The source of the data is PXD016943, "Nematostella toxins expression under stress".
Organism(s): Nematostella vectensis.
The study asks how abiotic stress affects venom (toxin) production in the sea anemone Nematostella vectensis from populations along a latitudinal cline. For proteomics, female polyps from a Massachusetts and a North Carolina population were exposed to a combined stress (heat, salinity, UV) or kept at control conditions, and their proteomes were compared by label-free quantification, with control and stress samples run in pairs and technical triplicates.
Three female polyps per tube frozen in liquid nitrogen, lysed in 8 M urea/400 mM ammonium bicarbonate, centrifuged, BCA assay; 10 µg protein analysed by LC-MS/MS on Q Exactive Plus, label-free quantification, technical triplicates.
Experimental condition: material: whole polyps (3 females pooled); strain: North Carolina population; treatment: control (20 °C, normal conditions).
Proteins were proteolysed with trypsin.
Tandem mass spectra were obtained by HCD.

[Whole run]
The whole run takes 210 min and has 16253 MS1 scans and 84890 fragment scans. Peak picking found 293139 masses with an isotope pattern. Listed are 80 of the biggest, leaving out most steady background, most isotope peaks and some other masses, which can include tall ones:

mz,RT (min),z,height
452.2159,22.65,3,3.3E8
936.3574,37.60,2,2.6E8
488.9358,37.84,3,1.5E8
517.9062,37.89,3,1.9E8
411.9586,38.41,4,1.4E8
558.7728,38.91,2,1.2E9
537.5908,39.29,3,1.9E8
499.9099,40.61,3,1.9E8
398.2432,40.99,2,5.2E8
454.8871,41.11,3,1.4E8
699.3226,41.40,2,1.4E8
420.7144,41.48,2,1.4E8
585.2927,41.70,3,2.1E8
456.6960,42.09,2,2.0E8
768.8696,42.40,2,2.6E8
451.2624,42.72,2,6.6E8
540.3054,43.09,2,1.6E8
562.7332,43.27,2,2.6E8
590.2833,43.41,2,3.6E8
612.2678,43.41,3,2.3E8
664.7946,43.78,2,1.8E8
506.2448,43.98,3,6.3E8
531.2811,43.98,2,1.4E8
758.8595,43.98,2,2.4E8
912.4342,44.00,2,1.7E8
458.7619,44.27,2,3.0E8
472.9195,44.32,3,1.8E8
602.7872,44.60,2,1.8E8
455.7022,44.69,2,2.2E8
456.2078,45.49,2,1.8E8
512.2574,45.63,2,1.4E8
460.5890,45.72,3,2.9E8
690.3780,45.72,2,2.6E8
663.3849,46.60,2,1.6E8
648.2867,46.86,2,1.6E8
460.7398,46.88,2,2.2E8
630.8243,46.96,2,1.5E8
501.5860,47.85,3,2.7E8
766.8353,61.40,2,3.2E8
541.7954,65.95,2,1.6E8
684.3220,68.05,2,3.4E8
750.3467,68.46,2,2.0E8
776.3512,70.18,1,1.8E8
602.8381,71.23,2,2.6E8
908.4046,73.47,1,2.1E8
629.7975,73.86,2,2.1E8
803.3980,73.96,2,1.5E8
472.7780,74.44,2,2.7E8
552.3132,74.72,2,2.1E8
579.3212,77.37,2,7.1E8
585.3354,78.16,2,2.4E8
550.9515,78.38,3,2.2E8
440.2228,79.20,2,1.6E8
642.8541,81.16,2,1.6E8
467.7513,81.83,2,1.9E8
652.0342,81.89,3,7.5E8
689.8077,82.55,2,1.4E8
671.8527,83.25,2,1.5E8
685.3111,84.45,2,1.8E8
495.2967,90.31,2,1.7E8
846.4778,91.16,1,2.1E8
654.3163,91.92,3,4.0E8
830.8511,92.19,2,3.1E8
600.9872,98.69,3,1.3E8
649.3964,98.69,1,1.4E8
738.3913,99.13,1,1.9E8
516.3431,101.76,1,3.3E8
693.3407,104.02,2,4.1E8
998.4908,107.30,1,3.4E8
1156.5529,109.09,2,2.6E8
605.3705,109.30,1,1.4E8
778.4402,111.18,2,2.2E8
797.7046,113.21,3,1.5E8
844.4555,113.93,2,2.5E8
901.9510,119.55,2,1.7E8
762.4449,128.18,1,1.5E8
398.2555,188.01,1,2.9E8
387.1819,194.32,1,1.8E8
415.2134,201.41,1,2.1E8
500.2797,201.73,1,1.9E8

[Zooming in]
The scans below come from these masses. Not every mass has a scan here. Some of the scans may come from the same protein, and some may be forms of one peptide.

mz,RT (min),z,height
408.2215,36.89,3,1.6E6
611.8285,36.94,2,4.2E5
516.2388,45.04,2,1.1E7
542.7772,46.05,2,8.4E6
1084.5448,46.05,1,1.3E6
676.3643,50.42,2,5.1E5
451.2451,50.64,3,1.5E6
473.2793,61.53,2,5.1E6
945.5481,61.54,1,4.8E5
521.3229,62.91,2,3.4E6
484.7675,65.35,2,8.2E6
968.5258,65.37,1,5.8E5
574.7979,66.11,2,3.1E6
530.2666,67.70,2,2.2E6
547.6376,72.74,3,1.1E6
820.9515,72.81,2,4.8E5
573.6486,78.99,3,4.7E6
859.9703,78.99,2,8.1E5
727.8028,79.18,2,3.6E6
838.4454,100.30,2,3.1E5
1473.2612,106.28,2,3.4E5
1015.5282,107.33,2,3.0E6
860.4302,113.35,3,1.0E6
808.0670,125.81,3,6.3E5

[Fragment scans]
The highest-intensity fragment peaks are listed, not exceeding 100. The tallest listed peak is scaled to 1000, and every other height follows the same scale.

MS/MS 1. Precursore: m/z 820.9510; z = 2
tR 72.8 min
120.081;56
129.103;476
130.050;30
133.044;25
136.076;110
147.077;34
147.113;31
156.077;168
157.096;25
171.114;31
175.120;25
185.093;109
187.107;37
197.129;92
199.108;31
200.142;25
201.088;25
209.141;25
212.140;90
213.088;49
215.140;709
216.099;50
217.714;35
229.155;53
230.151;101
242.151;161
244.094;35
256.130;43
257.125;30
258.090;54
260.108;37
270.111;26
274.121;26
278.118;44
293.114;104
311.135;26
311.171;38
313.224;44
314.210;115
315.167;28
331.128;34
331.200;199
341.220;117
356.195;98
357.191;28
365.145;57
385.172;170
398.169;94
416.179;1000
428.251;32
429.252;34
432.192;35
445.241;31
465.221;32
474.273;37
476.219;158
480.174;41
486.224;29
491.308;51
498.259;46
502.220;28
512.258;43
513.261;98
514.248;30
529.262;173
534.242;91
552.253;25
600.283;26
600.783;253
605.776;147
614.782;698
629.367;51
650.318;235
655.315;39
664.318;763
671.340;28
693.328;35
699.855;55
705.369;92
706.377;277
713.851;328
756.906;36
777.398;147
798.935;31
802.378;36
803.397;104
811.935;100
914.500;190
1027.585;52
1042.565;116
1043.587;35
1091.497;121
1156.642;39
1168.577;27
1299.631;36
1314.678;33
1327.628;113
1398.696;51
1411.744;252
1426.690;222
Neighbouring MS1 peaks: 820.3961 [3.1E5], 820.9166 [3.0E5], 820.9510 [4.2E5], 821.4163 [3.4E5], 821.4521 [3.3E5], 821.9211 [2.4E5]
Labelled peaks: y1 = 147.113; y3 = 331.200; y4 = 445.241; y6 = 629.367; y9 = 914.500; y10 = 1027.585; y11 = 1156.642; y13 = 1314.678; y14 = 1411.744; y14++ = 706.377; y15++ = 756.906; b2 = 230.151; y1-H2O = 129.103; y5-H2O = 498.259; b2-H2O = 212.140; p-H2O++ = 811.935
Matches:
1. KTPSAEIGIDLANPSK | 90%
Protein: Uncharacterized protein (NEMVEDRAFT_v1g236748, A7RYG0)

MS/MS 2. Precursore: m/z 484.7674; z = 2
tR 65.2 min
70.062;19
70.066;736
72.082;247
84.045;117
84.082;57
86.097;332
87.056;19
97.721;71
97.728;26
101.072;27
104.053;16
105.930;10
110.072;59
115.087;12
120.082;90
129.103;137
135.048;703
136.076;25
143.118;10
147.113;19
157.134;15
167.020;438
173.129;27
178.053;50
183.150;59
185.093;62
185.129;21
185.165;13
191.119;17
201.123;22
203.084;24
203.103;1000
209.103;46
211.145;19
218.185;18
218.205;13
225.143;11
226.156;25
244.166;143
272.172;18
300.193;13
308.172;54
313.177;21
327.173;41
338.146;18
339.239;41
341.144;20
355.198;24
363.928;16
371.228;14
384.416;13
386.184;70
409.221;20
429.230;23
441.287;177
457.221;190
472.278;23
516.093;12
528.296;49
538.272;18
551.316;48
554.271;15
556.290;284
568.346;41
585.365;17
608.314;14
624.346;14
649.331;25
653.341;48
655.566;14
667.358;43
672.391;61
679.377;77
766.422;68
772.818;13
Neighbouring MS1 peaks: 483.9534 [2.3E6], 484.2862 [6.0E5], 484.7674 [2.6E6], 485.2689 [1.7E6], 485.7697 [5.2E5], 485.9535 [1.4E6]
Labelled peaks: y2 = 203.103; b3 = 386.184; b4 = 457.221; b5 = 556.290; b6 = 653.341; b6++ = 327.173; b7 = 766.422; y2-H2O = 185.093; a5 = 528.296; internal PL-CO = 183.150; internal HA = 209.103; internal PL = 211.145; internal HAV = 308.172; internal THAV = 409.221; immonium P = 70.066; immonium V = 72.082; immonium L/I = 86.097; immonium H = 110.072; immonium F = 120.082
Matches:
1. FTHAVPLPS | 95%
Protein: Uncharacterized protein (NEMVEDRAFT_v1g236748, A7RYG0)

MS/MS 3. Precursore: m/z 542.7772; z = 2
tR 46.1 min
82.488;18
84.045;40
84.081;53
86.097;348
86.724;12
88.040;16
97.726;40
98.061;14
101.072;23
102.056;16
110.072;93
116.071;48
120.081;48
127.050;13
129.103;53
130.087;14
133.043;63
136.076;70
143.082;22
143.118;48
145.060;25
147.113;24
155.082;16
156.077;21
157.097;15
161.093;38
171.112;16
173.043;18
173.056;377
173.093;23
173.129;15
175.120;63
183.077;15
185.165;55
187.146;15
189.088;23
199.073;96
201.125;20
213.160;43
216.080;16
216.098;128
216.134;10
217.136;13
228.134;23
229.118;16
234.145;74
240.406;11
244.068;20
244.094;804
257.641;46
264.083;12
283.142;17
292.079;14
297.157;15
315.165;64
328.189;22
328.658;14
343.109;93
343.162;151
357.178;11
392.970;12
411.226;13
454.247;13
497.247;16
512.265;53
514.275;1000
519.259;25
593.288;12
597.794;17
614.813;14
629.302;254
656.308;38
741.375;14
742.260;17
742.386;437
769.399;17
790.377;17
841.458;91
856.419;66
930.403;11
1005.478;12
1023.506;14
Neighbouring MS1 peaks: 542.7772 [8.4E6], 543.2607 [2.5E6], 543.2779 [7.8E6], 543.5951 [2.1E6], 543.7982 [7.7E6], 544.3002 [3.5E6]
Labelled peaks: y1 = 175.120; y5 = 514.275; y5++ = 257.641; y6 = 629.302; y7 = 742.386; y8 = 841.458; b2 = 173.056; b3 = 244.094; b4 = 343.162; y5-NH3 = 497.247; a1 = 88.040; a2 = 145.060; a3 = 216.098; a4 = 315.165; internal AV-CO = 143.118; internal AV = 171.112; internal VL-CO = 185.165; internal LD-CO = 201.125; internal VL = 213.160; internal GAV = 228.134; internal LD = 229.118; internal PNA = 283.142; internal VLD = 328.189; immonium L/I = 86.097
Matches:
1. DGAVLDPNAGR | 99%
Protein: Uncharacterized protein (NEMVEDRAFT_v1g236748, A7RYG0)

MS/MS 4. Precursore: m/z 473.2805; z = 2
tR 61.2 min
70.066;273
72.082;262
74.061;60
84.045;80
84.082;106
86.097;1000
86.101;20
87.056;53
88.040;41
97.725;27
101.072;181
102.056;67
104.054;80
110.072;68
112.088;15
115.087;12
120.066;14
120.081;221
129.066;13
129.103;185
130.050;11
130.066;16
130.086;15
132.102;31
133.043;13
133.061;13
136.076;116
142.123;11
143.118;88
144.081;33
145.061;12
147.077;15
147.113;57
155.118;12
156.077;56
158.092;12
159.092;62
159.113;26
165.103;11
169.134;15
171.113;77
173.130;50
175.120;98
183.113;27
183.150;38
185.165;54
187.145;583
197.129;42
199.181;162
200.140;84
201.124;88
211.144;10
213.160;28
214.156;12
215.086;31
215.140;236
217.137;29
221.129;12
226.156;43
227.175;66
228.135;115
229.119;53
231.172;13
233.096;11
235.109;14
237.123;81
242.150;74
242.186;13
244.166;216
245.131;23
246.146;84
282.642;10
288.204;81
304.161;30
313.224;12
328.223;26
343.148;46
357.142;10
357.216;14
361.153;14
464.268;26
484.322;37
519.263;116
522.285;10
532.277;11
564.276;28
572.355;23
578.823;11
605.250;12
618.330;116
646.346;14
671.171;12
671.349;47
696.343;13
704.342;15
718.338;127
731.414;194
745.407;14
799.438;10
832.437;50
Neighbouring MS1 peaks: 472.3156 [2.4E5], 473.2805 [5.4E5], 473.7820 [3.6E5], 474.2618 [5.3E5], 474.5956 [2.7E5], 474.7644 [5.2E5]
Labelled peaks: y1 = 147.113; y2 = 244.166; y5 = 519.263; y6 = 618.330; y7 = 731.414; b2 = 215.140; b3 = 328.223; b8 = 799.438; y1-H2O = 129.103; y1-NH3 = 130.086; y2-H2O = 226.156; b2-H2O = 197.129; a1 = 74.061; a2 = 187.145; p-H2O++ = 464.268; internal GS = 145.061; internal IV-CO = 185.165; internal II-CO = 199.181; internal IV = 213.160; internal II = 227.175; internal IVGS = 357.216; immonium P = 70.066; immonium V = 72.082; immonium K-NH3 = 84.082; immonium L/I = 86.097; immonium M = 104.054
Matches:
1. TIIVGSMPK | 99%
Protein: Uncharacterized protein (NEMVEDRAFT_v1g236748, A7RYG0)

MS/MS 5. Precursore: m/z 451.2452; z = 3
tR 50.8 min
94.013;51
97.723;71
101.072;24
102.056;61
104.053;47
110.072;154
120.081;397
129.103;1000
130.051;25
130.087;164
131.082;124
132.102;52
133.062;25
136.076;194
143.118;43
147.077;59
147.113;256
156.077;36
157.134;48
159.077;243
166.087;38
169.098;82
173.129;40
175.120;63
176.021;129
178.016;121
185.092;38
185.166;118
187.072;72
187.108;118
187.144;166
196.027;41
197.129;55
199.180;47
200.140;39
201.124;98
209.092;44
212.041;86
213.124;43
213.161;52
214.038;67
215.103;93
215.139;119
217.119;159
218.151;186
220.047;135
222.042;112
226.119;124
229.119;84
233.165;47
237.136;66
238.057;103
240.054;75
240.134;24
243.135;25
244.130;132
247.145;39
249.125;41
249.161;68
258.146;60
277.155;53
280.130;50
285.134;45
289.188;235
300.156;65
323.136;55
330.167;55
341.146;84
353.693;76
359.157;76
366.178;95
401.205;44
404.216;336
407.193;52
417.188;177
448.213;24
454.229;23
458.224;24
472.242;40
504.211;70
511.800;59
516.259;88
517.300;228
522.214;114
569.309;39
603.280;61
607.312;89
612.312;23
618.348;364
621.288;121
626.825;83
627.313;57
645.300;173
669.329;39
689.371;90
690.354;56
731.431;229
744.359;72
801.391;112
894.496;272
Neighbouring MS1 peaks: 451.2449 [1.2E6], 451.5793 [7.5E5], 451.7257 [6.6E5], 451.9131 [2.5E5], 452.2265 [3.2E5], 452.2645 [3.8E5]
Labelled peaks: y1 = 147.113; y2 = 218.151; y3 = 289.188; y4 = 404.216; y5 = 517.300; y6 = 618.348; y7 = 731.431; y8 = 894.496; y9++ = 511.800; y10++ = 569.309; y11++ = 626.825; b2 = 215.103; b4 = 458.224; b5 = 621.288; y1-H2O = 129.103; y1-NH3 = 130.087; y2-H2O = 200.140; y2-NH3 = 201.124; b5-H2O = 603.280; a2 = 187.108; internal IDA = 300.156; internal TID = 330.167; internal DDK = 359.157; internal TIDA = 401.205; internal DKY = 407.193; immonium Y = 136.076
Matches:
1. VDDKYITIDAAK | 99%
Protein: Uncharacterized protein (NEMVEDRAFT_v1g236748, A7RYG0)

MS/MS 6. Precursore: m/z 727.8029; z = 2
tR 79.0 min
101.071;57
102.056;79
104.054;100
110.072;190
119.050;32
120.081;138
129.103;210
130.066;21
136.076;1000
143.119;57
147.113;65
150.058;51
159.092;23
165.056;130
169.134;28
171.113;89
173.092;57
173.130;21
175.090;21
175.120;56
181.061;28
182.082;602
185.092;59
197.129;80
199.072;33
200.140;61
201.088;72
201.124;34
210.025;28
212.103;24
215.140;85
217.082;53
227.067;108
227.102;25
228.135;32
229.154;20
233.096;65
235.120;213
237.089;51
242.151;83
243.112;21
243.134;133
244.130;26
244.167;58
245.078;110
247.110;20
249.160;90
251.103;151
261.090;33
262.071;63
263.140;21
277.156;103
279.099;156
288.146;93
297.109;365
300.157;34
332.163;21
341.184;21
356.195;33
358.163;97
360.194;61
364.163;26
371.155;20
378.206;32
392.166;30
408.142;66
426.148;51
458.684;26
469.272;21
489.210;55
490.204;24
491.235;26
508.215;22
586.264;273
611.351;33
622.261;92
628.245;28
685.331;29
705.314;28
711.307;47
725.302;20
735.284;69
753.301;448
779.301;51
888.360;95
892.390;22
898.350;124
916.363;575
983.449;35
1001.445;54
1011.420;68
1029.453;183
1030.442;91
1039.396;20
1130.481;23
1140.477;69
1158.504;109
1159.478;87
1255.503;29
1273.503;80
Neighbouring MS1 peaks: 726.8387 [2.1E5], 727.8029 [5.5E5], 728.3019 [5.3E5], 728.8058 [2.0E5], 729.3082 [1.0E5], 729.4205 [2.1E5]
Labelled peaks: y1 = 182.082; y2 = 297.109; y3 = 426.148; b2 = 235.120; b5 = 508.215; b7 = 622.261; b8 = 753.301; b9 = 916.363; b9++ = 458.684; b10 = 1029.453; b11 = 1158.504; b12 = 1273.503; y2-H2O = 279.099; y3-H2O = 408.142; b3-H2O = 288.146; b5-H2O = 490.204; b8-H2O = 735.284; b9-H2O = 898.350; b10-H2O = 1011.420; b11-H2O = 1140.477; b12-H2O = 1255.503; a8 = 725.302; internal IE-CO = 215.140; internal ED-CO = 217.082; internal ED-H2O = 227.067; internal IE = 243.134; internal ED = 245.078; internal YI-CO = 249.160; internal YI = 277.156; internal IED = 358.163; internal PASD = 371.155; immonium E = 102.056; immonium M = 104.054; immonium H = 110.072; immonium Y = 136.076
Matches:
1. HPASDGGMYIEDY | 99%
Protein: Uncharacterized protein (NEMVEDRAFT_v1g236748, A7RYG0)

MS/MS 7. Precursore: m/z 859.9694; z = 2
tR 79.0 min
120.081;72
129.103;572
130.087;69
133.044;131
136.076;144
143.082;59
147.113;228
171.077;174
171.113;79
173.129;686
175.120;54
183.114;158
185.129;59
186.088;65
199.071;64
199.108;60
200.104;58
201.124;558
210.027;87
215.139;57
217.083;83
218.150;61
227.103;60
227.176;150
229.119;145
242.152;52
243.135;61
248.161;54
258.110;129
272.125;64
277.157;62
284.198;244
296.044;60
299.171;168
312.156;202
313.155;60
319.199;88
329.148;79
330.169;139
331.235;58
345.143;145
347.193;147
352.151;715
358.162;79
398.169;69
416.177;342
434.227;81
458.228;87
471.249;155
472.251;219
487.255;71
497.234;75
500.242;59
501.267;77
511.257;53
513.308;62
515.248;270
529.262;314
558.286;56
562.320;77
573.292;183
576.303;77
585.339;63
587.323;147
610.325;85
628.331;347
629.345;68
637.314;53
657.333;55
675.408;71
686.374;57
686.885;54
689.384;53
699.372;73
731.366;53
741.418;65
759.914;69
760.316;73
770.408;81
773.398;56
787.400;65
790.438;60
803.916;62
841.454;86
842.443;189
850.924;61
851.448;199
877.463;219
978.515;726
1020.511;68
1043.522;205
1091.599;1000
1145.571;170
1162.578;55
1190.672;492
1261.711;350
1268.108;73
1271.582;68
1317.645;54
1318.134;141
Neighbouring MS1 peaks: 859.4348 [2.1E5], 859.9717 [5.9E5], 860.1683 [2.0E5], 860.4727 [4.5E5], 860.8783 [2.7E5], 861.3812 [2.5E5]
Labelled peaks: y1 = 147.113; y2 = 248.161; y3 = 319.199; y4 = 434.227; y5 = 562.320; y6 = 675.408; y7 = 790.438; y8 = 877.463; y9 = 978.515; y10 = 1091.599; y11 = 1190.672; y12 = 1261.711; y14++ = 759.914; b2 = 201.124; b3 = 330.169; b4 = 458.228; b5 = 529.262; b6 = 628.331; b7 = 741.418; y1-H2O = 129.103; y1-NH3 = 130.087; y7-NH3 = 773.398; y11-NH3++ = 587.323; y13-H2O++ = 686.374; y13-NH3++ = 686.885; b2-H2O = 183.114; b3-H2O = 312.156; b5-H2O = 511.257; b6-H2O = 610.325; a2 = 173.129; a5 = 501.267; p-NH3++ = 851.448; internal AV = 171.113; internal SE-H2O = 199.071; internal QA = 200.104; internal IT = 215.139; internal SE = 217.083; internal DI = 229.119; internal EQ = 258.110; internal AVI = 284.198; internal QAV = 299.171; internal EQA = 329.148; internal SEQ = 345.143; internal SEQA = 416.177
Matches:
1. ISEQAVITSDIKDATK | 99%
Protein: Uncharacterized protein (NEMVEDRAFT_v1g236748, A7RYG0)

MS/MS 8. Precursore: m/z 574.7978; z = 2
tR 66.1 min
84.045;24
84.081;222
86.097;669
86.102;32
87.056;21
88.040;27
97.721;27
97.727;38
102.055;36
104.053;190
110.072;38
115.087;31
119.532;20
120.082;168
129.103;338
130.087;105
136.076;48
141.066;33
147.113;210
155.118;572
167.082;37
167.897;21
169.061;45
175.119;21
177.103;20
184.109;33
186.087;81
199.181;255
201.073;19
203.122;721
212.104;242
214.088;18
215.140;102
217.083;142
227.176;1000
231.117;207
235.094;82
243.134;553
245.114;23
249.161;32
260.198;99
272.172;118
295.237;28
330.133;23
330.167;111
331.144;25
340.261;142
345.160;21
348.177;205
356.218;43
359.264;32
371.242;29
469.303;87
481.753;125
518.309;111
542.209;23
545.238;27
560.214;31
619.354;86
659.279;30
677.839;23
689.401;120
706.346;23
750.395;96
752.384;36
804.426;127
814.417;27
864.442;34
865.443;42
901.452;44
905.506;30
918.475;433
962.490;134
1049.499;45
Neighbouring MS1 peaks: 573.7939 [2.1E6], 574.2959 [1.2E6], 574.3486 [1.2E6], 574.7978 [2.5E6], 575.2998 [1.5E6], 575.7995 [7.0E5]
Labelled peaks: y1 = 147.113; y2 = 260.198; y3 = 359.264; y6 = 689.401; y7 = 804.426; y8 = 918.475; b2 = 231.117; b3 = 345.160; y1-H2O = 129.103; y1-NH3 = 130.087; y8-NH3 = 901.452; a2 = 203.122; internal GC(+57.02)L = 331.144; immonium K-NH3 = 84.081; immonium L/I = 86.097; immonium N = 87.056; immonium D = 88.040; immonium M = 104.053
Matches:
1. VMNDGC(+57.02)LVIK | 99%
Protein: Uncharacterized protein (NEMVEDRAFT_v1g236748, A7RYG0)

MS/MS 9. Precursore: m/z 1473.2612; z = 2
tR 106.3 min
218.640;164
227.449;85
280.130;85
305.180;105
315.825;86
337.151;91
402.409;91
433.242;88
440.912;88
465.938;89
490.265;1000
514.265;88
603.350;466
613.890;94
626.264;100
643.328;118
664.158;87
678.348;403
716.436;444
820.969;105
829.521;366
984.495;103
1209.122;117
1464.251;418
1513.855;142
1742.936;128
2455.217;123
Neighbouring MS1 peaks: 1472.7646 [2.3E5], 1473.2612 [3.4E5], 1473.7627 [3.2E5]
Labelled peaks: y3 = 305.180; y4 = 433.242; y5 = 490.265; y6 = 603.350; y7 = 716.436; y8 = 829.521; y14 = 1513.855; y16 = 1742.936; b6 = 643.328; b22 = 2455.217; p-NH3++ = 1464.251
Matches:
1. ATVELEATC(+57.02)NLNDAKEEQVLLLGQTGK with an M+1 precursor | 90%
Protein: Uncharacterized protein (NEMVEDRAFT_v1g236748, A7RYG0)

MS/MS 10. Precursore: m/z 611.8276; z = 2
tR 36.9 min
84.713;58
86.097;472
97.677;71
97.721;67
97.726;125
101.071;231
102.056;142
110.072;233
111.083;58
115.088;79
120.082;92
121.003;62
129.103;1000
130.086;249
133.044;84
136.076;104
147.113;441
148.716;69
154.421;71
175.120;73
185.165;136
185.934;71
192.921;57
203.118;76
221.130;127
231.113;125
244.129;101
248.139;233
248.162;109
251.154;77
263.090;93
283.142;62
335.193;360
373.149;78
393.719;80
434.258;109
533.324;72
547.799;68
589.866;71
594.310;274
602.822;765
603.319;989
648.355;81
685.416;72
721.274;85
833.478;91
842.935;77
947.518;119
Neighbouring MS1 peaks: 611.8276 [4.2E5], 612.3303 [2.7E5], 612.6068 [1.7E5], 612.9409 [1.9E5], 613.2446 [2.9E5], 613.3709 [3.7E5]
Labelled peaks: y1 = 147.113; y2 = 248.162; y3 = 335.193; y4 = 434.258; y5 = 533.324; y6 = 648.355; y8 = 833.478; y9 = 947.518; y10++ = 547.799; y1-H2O = 129.103; y1-NH3 = 130.086; b3-NH3 = 373.149; a1 = 101.071; a2 = 248.139; p-H2O++ = 602.822; p-NH3++ = 603.319; internal KD = 244.129; immonium F = 120.082
Matches:
1. QFNGKDVVSTK | 99%
Protein: Uncharacterized protein (NEMVEDRAFT_v1g236748, A7RYG0)

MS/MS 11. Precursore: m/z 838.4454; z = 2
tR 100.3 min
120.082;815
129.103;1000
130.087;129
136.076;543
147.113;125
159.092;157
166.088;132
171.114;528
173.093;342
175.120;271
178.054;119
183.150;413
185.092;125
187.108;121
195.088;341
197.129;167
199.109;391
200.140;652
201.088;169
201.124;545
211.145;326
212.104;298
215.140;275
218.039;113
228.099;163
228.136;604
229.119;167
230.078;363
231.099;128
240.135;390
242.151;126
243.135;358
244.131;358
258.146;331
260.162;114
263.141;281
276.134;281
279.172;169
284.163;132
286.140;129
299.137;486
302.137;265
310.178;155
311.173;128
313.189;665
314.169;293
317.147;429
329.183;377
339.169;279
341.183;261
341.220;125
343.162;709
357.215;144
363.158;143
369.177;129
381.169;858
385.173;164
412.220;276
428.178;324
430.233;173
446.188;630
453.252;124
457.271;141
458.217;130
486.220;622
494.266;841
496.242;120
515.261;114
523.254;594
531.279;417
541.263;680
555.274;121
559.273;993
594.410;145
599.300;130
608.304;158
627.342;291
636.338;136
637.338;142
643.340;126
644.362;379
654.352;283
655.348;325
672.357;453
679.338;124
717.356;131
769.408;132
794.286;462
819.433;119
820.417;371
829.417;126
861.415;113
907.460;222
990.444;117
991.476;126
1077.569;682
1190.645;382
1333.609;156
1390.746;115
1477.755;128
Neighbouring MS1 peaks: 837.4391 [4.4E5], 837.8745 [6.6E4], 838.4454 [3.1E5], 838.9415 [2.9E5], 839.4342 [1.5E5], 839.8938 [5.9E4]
Labelled peaks: y2 = 310.178; y4 = 494.266; y5 = 608.304; y6 = 679.338; y8 = 907.460; y10 = 1077.569; y11 = 1190.645; y13 = 1390.746; y14 = 1477.755; b2 = 199.109; b3 = 286.140; b5 = 486.220; b6 = 599.300; b8 = 769.408; b4-H2O = 339.169; a2 = 171.114; a3 = 258.146; p-H2O++ = 829.417; immonium Y = 136.076
Matches:
1. TPSAEIGIDLANPSKY | 90%
Protein: Uncharacterized protein (NEMVEDRAFT_v1g236748, A7RYG0)

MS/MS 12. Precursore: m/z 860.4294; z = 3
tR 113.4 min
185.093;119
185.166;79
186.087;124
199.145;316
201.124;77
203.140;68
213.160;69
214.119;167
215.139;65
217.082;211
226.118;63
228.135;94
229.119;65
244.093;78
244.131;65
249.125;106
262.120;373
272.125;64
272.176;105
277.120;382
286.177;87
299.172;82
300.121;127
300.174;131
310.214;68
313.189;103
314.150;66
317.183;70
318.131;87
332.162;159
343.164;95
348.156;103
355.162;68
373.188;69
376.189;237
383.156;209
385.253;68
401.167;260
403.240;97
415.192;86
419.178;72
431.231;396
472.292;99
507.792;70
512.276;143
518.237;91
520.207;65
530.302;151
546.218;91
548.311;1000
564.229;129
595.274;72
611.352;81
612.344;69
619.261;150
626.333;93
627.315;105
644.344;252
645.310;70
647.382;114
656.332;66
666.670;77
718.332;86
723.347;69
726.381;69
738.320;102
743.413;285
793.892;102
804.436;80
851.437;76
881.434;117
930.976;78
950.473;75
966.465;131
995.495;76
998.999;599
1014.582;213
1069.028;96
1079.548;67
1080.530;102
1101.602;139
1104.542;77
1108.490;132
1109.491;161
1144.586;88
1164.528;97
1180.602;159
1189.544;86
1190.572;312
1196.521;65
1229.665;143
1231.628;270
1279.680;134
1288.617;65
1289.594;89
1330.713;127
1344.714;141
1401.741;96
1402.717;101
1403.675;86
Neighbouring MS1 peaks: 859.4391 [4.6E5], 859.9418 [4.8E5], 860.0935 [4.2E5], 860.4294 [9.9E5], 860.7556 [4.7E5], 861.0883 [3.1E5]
Labelled peaks: y6 = 804.436; y8 = 1014.582; y8++ = 507.792; y9 = 1101.602; y11 = 1229.665; y12 = 1330.713; y13 = 1401.741; y16++ = 881.434; y17++ = 930.976; y18++ = 995.495; y19++ = 1069.028; y20++ = 1104.542; y22++ = 1190.572; b2 = 199.145; b7 = 718.332
Matches:
1. VVGDAFEVAC(+57.02)EATGASPLSVEWKR with an M+1 precursor | 99%
Protein: Uncharacterized protein (NEMVEDRAFT_v1g236748, A7RYG0)

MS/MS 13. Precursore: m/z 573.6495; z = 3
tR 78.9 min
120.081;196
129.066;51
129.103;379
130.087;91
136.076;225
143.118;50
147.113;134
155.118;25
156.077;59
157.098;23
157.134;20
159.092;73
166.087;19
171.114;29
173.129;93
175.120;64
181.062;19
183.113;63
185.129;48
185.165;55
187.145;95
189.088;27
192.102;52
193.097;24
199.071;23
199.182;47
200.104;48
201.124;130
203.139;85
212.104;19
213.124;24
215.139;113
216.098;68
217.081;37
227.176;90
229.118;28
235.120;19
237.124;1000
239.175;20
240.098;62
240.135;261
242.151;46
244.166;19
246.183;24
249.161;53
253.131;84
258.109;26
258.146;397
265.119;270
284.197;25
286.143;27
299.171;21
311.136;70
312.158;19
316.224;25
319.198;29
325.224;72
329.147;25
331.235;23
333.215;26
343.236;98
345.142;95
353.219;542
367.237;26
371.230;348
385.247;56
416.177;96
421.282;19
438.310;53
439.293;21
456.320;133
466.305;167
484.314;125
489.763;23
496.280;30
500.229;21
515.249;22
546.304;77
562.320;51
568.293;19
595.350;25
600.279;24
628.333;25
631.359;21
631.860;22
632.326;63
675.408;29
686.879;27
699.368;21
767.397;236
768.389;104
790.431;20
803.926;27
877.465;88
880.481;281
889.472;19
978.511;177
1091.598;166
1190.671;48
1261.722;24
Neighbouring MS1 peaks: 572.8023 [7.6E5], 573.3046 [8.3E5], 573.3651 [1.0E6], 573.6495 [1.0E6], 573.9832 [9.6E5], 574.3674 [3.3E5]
Same neutral mass as scan 7, at another charge and at about the same time. Shared peaks include that scan's y5, y6, y7, y8, y9, y10, y11 and y12.
Labelled peaks: y1 = 147.113; y3 = 319.198; y5 = 562.320; y6 = 675.408; y7 = 790.431; y8 = 877.465; y9 = 978.511; y9++ = 489.763; y10 = 1091.598; y10++ = 546.304; y11 = 1190.671; y12 = 1261.722; y12++ = 631.359; b2 = 201.124; b6 = 628.333; y1-H2O = 129.103; y1-NH3 = 130.087; y13-NH3++ = 686.879; b2-H2O = 183.113; b3-H2O = 312.158; a2 = 173.129; y12++ iso1 = 631.860
Matches:
1. ISEQAVITSDIKDATK | 99%
Protein: Uncharacterized protein (NEMVEDRAFT_v1g236748, A7RYG0)
Probably co-isolated: TYLGDVYSVK, 2+, precursor 572.80. Ions: y2 = 246.183; b2 = 265.119; y3 = 333.215; y4 = 496.280; y5 = 595.350; y7 = 767.397; y8 = 880.481

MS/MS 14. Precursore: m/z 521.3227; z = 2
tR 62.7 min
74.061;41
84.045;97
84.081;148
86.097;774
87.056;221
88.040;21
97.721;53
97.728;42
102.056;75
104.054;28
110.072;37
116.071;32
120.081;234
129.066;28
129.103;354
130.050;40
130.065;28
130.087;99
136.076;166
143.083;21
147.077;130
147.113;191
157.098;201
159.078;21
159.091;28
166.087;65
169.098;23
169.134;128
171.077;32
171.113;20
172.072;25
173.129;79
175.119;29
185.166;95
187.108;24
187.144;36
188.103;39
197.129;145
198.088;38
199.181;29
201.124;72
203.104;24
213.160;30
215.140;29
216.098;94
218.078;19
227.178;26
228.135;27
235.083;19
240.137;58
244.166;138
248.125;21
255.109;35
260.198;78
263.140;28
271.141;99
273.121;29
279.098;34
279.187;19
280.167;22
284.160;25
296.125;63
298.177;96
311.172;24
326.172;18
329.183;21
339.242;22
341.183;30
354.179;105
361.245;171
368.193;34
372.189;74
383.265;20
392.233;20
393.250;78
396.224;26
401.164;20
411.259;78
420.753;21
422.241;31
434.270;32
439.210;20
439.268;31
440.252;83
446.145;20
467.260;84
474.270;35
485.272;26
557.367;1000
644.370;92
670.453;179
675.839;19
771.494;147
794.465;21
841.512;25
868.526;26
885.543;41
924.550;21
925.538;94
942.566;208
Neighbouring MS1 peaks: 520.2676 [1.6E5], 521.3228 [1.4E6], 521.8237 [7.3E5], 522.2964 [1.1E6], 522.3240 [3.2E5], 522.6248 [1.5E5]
Labelled peaks: y1 = 147.113; y2 = 260.198; y3 = 361.245; y5 = 557.367; y5++ = 279.187; y6 = 670.453; y7 = 771.494; y8 = 885.543; y9 = 942.566; b2 = 157.098; b3 = 271.141; b4 = 372.189; b5 = 485.272; y1-NH3 = 130.087; y8-H2O++ = 434.270; y9-H2O = 924.550; y9-NH3 = 925.538; b4-H2O = 354.179; b5-H2O = 467.260; a2 = 129.103; internal PV-CO = 169.134; internal GN = 172.072; internal VT-CO = 173.129; internal TI-CO = 187.144; internal NT-CO = 188.103; internal PV = 197.129; internal NT-H2O = 198.088; internal VT = 201.124; internal TI = 215.140; internal NT = 216.098; internal GNT-H2O = 255.109; internal GNT = 273.121; internal PVT-H2O = 280.167; internal PVT = 298.177; internal NTI-H2O = 311.172; internal NTI = 329.183; internal TIPV = 411.259; immonium T = 74.061; immonium K-NH3 = 84.081; immonium L/I = 86.097; immonium N = 87.056
Matches:
1. VGNTIPVTIK | 99%
Protein: Uncharacterized protein (NEMVEDRAFT_v1g236748, A7RYG0)

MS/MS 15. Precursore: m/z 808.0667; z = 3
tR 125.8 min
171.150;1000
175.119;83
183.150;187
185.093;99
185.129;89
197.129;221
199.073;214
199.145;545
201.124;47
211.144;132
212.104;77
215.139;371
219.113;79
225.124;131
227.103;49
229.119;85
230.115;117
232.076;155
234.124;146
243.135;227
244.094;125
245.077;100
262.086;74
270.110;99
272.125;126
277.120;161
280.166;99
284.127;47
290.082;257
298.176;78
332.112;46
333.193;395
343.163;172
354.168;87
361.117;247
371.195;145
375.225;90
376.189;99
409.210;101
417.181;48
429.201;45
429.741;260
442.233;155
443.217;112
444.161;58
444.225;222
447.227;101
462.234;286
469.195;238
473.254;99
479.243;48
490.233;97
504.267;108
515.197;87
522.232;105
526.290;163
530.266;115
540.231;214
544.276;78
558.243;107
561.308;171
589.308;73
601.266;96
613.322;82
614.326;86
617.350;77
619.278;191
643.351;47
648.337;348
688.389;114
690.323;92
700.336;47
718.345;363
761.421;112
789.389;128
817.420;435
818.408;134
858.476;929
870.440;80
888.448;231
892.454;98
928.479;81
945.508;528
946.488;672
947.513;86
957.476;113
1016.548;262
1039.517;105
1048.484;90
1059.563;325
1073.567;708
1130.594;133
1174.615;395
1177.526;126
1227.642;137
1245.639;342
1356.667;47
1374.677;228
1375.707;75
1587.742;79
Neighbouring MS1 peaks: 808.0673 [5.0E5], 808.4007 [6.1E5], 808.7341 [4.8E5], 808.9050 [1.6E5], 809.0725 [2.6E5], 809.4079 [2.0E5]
Labelled peaks: y2 = 333.193; y3 = 462.234; y4 = 561.308; y5 = 648.337; y6 = 761.421; y7 = 858.476; y7++ = 429.741; y8 = 945.508; y8++ = 473.254; y9 = 1016.548; y10 = 1073.567; y11 = 1174.615; y12 = 1245.639; y13 = 1374.677; b2 = 199.145; b4 = 371.195; b5 = 442.233; b6 = 589.308; b7 = 718.345; b8 = 817.420; b9 = 888.448; b10 = 1048.484; b11 = 1177.526; y3-H2O = 444.225; y4-NH3 = 544.276; y8-NH3 = 928.479; y12-H2O = 1227.642; y12-H2O++ = 614.326; y13-H2O = 1356.667; y15-H2O = 1587.742; b7-H2O = 700.336; b9-H2O = 870.440; a2 = 171.150; internal PL-CO = 183.150; internal SP = 185.093; internal LS = 201.124; internal PL = 211.144; internal ATG-H2O = 212.104; internal AF = 219.113; internal EV = 229.119; internal ATG = 230.115; internal AC(+57.02) = 232.076; internal GDA = 244.094; internal C(+57.02)E-CO = 262.086; internal VGD = 272.125; internal FE = 277.120; internal SPL-H2O = 280.166; internal C(+57.02)E = 290.082; internal SPL = 298.176; internal VGDA = 343.163; internal AC(+57.02)E = 361.117; internal FEV = 376.189; internal AFEV = 447.227; internal PLSVE = 526.290
Matches:
1. VVGDAFEVAC(+57.02)EATGASPLSVEWK | 99%
Protein: Uncharacterized protein (NEMVEDRAFT_v1g236748, A7RYG0)
Probably co-isolated: ELEDALEEAIELDK, 2+, precursor 808.91. Ions: b2 = 243.135; y3 = 375.225; y4 = 504.267; b5 = 558.243; y5 = 617.350; y6 = 688.389; y9 = 1059.563; y10 = 1130.594

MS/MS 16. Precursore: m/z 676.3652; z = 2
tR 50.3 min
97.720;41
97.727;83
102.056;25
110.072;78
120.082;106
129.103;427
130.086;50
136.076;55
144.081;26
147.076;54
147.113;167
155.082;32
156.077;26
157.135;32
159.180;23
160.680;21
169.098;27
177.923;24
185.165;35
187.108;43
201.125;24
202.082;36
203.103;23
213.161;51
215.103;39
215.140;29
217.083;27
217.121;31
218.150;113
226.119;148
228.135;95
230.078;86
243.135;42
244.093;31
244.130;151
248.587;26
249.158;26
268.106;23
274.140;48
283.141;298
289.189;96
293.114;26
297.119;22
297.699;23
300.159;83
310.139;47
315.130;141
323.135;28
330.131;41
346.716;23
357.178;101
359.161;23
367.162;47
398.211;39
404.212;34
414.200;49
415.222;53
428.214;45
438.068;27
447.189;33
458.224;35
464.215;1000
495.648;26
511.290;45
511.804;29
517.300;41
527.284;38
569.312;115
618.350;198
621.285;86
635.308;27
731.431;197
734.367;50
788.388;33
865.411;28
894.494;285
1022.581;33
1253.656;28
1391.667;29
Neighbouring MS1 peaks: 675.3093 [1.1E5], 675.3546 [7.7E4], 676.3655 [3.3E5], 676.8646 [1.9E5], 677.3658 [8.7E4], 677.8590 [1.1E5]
Same neutral mass as scan 5, in a different charge state and at about the same time. Shared peaks include scan 5's y3, y4, y5, y6, y7, y8, y9++ and y10++.
Labelled peaks: y1 = 147.113; y2 = 218.150; y3 = 289.189; y4 = 404.212; y5 = 517.300; y6 = 618.350; y7 = 731.431; y8 = 894.494; y9 = 1022.581; y9++ = 511.804; y10++ = 569.312; b2 = 215.103; b3 = 330.131; b4 = 458.224; b5 = 621.285; b6 = 734.367; y1-H2O = 129.103; y1-NH3 = 130.086; y2-NH3 = 201.125; a2 = 187.108; immonium Y = 136.076
Matches:
1. VDDKYITIDAAK | 99%
Protein: Uncharacterized protein (NEMVEDRAFT_v1g236748, A7RYG0)

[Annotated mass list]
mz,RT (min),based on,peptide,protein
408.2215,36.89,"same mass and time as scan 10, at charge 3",QFNGKDVVSTK,Uncharacterized protein (A7RYG0)
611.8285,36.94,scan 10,QFNGKDVVSTK,Uncharacterized protein (A7RYG0)
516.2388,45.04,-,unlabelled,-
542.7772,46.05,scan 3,DGAVLDPNAGR,Uncharacterized protein (A7RYG0)
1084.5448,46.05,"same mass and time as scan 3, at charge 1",DGAVLDPNAGR,Uncharacterized protein (A7RYG0)
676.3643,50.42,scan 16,VDDKYITIDAAK,Uncharacterized protein (A7RYG0)
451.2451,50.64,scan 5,VDDKYITIDAAK,Uncharacterized protein (A7RYG0)
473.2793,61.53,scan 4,TIIVGSMPK,Uncharacterized protein (A7RYG0)
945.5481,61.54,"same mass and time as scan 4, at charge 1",TIIVGSMPK,Uncharacterized protein (A7RYG0)
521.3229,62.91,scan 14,VGNTIPVTIK,Uncharacterized protein (A7RYG0)
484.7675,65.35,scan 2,FTHAVPLPS,Uncharacterized protein (A7RYG0)
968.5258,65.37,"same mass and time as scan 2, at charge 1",FTHAVPLPS,Uncharacterized protein (A7RYG0)
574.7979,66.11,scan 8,VMNDGC(+57.02)LVIK,Uncharacterized protein (A7RYG0)
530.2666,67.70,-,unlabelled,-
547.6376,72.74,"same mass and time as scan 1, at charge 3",KTPSAEIGIDLANPSK,Uncharacterized protein (A7RYG0)
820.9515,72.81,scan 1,KTPSAEIGIDLANPSK,Uncharacterized protein (A7RYG0)
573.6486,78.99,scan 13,ISEQAVITSDIKDATK,Uncharacterized protein (A7RYG0)
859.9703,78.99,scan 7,ISEQAVITSDIKDATK,Uncharacterized protein (A7RYG0)
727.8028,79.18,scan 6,HPASDGGMYIEDY,Uncharacterized protein (A7RYG0)
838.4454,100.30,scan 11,TPSAEIGIDLANPSKY,Uncharacterized protein (A7RYG0)
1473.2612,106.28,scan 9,ATVELEATC(+57.02)NLNDAKEEQVLLLGQTGK with an M+1 precursor,Uncharacterized protein (A7RYG0)
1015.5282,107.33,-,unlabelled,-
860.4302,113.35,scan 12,VVGDAFEVAC(+57.02)EATGASPLSVEWKR with an M+1 precursor,Uncharacterized protein (A7RYG0)
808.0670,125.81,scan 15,VVGDAFEVAC(+57.02)EATGASPLSVEWK,Uncharacterized protein (A7RYG0)

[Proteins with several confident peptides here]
- Scans 1, 2, 3, 4, 5, 6, 7, 8, 9, 10, 11, 12, 13, 14, 15 and 16: 14 peptides of Uncharacterized protein (NEMVEDRAFT_v1g236748, A7RYG0). These scans cover residues 61-72, 100-126, 144-154, 193-210, 239-265, 295-334, 373-383, 408-417 and 503-515 of its 753 residues.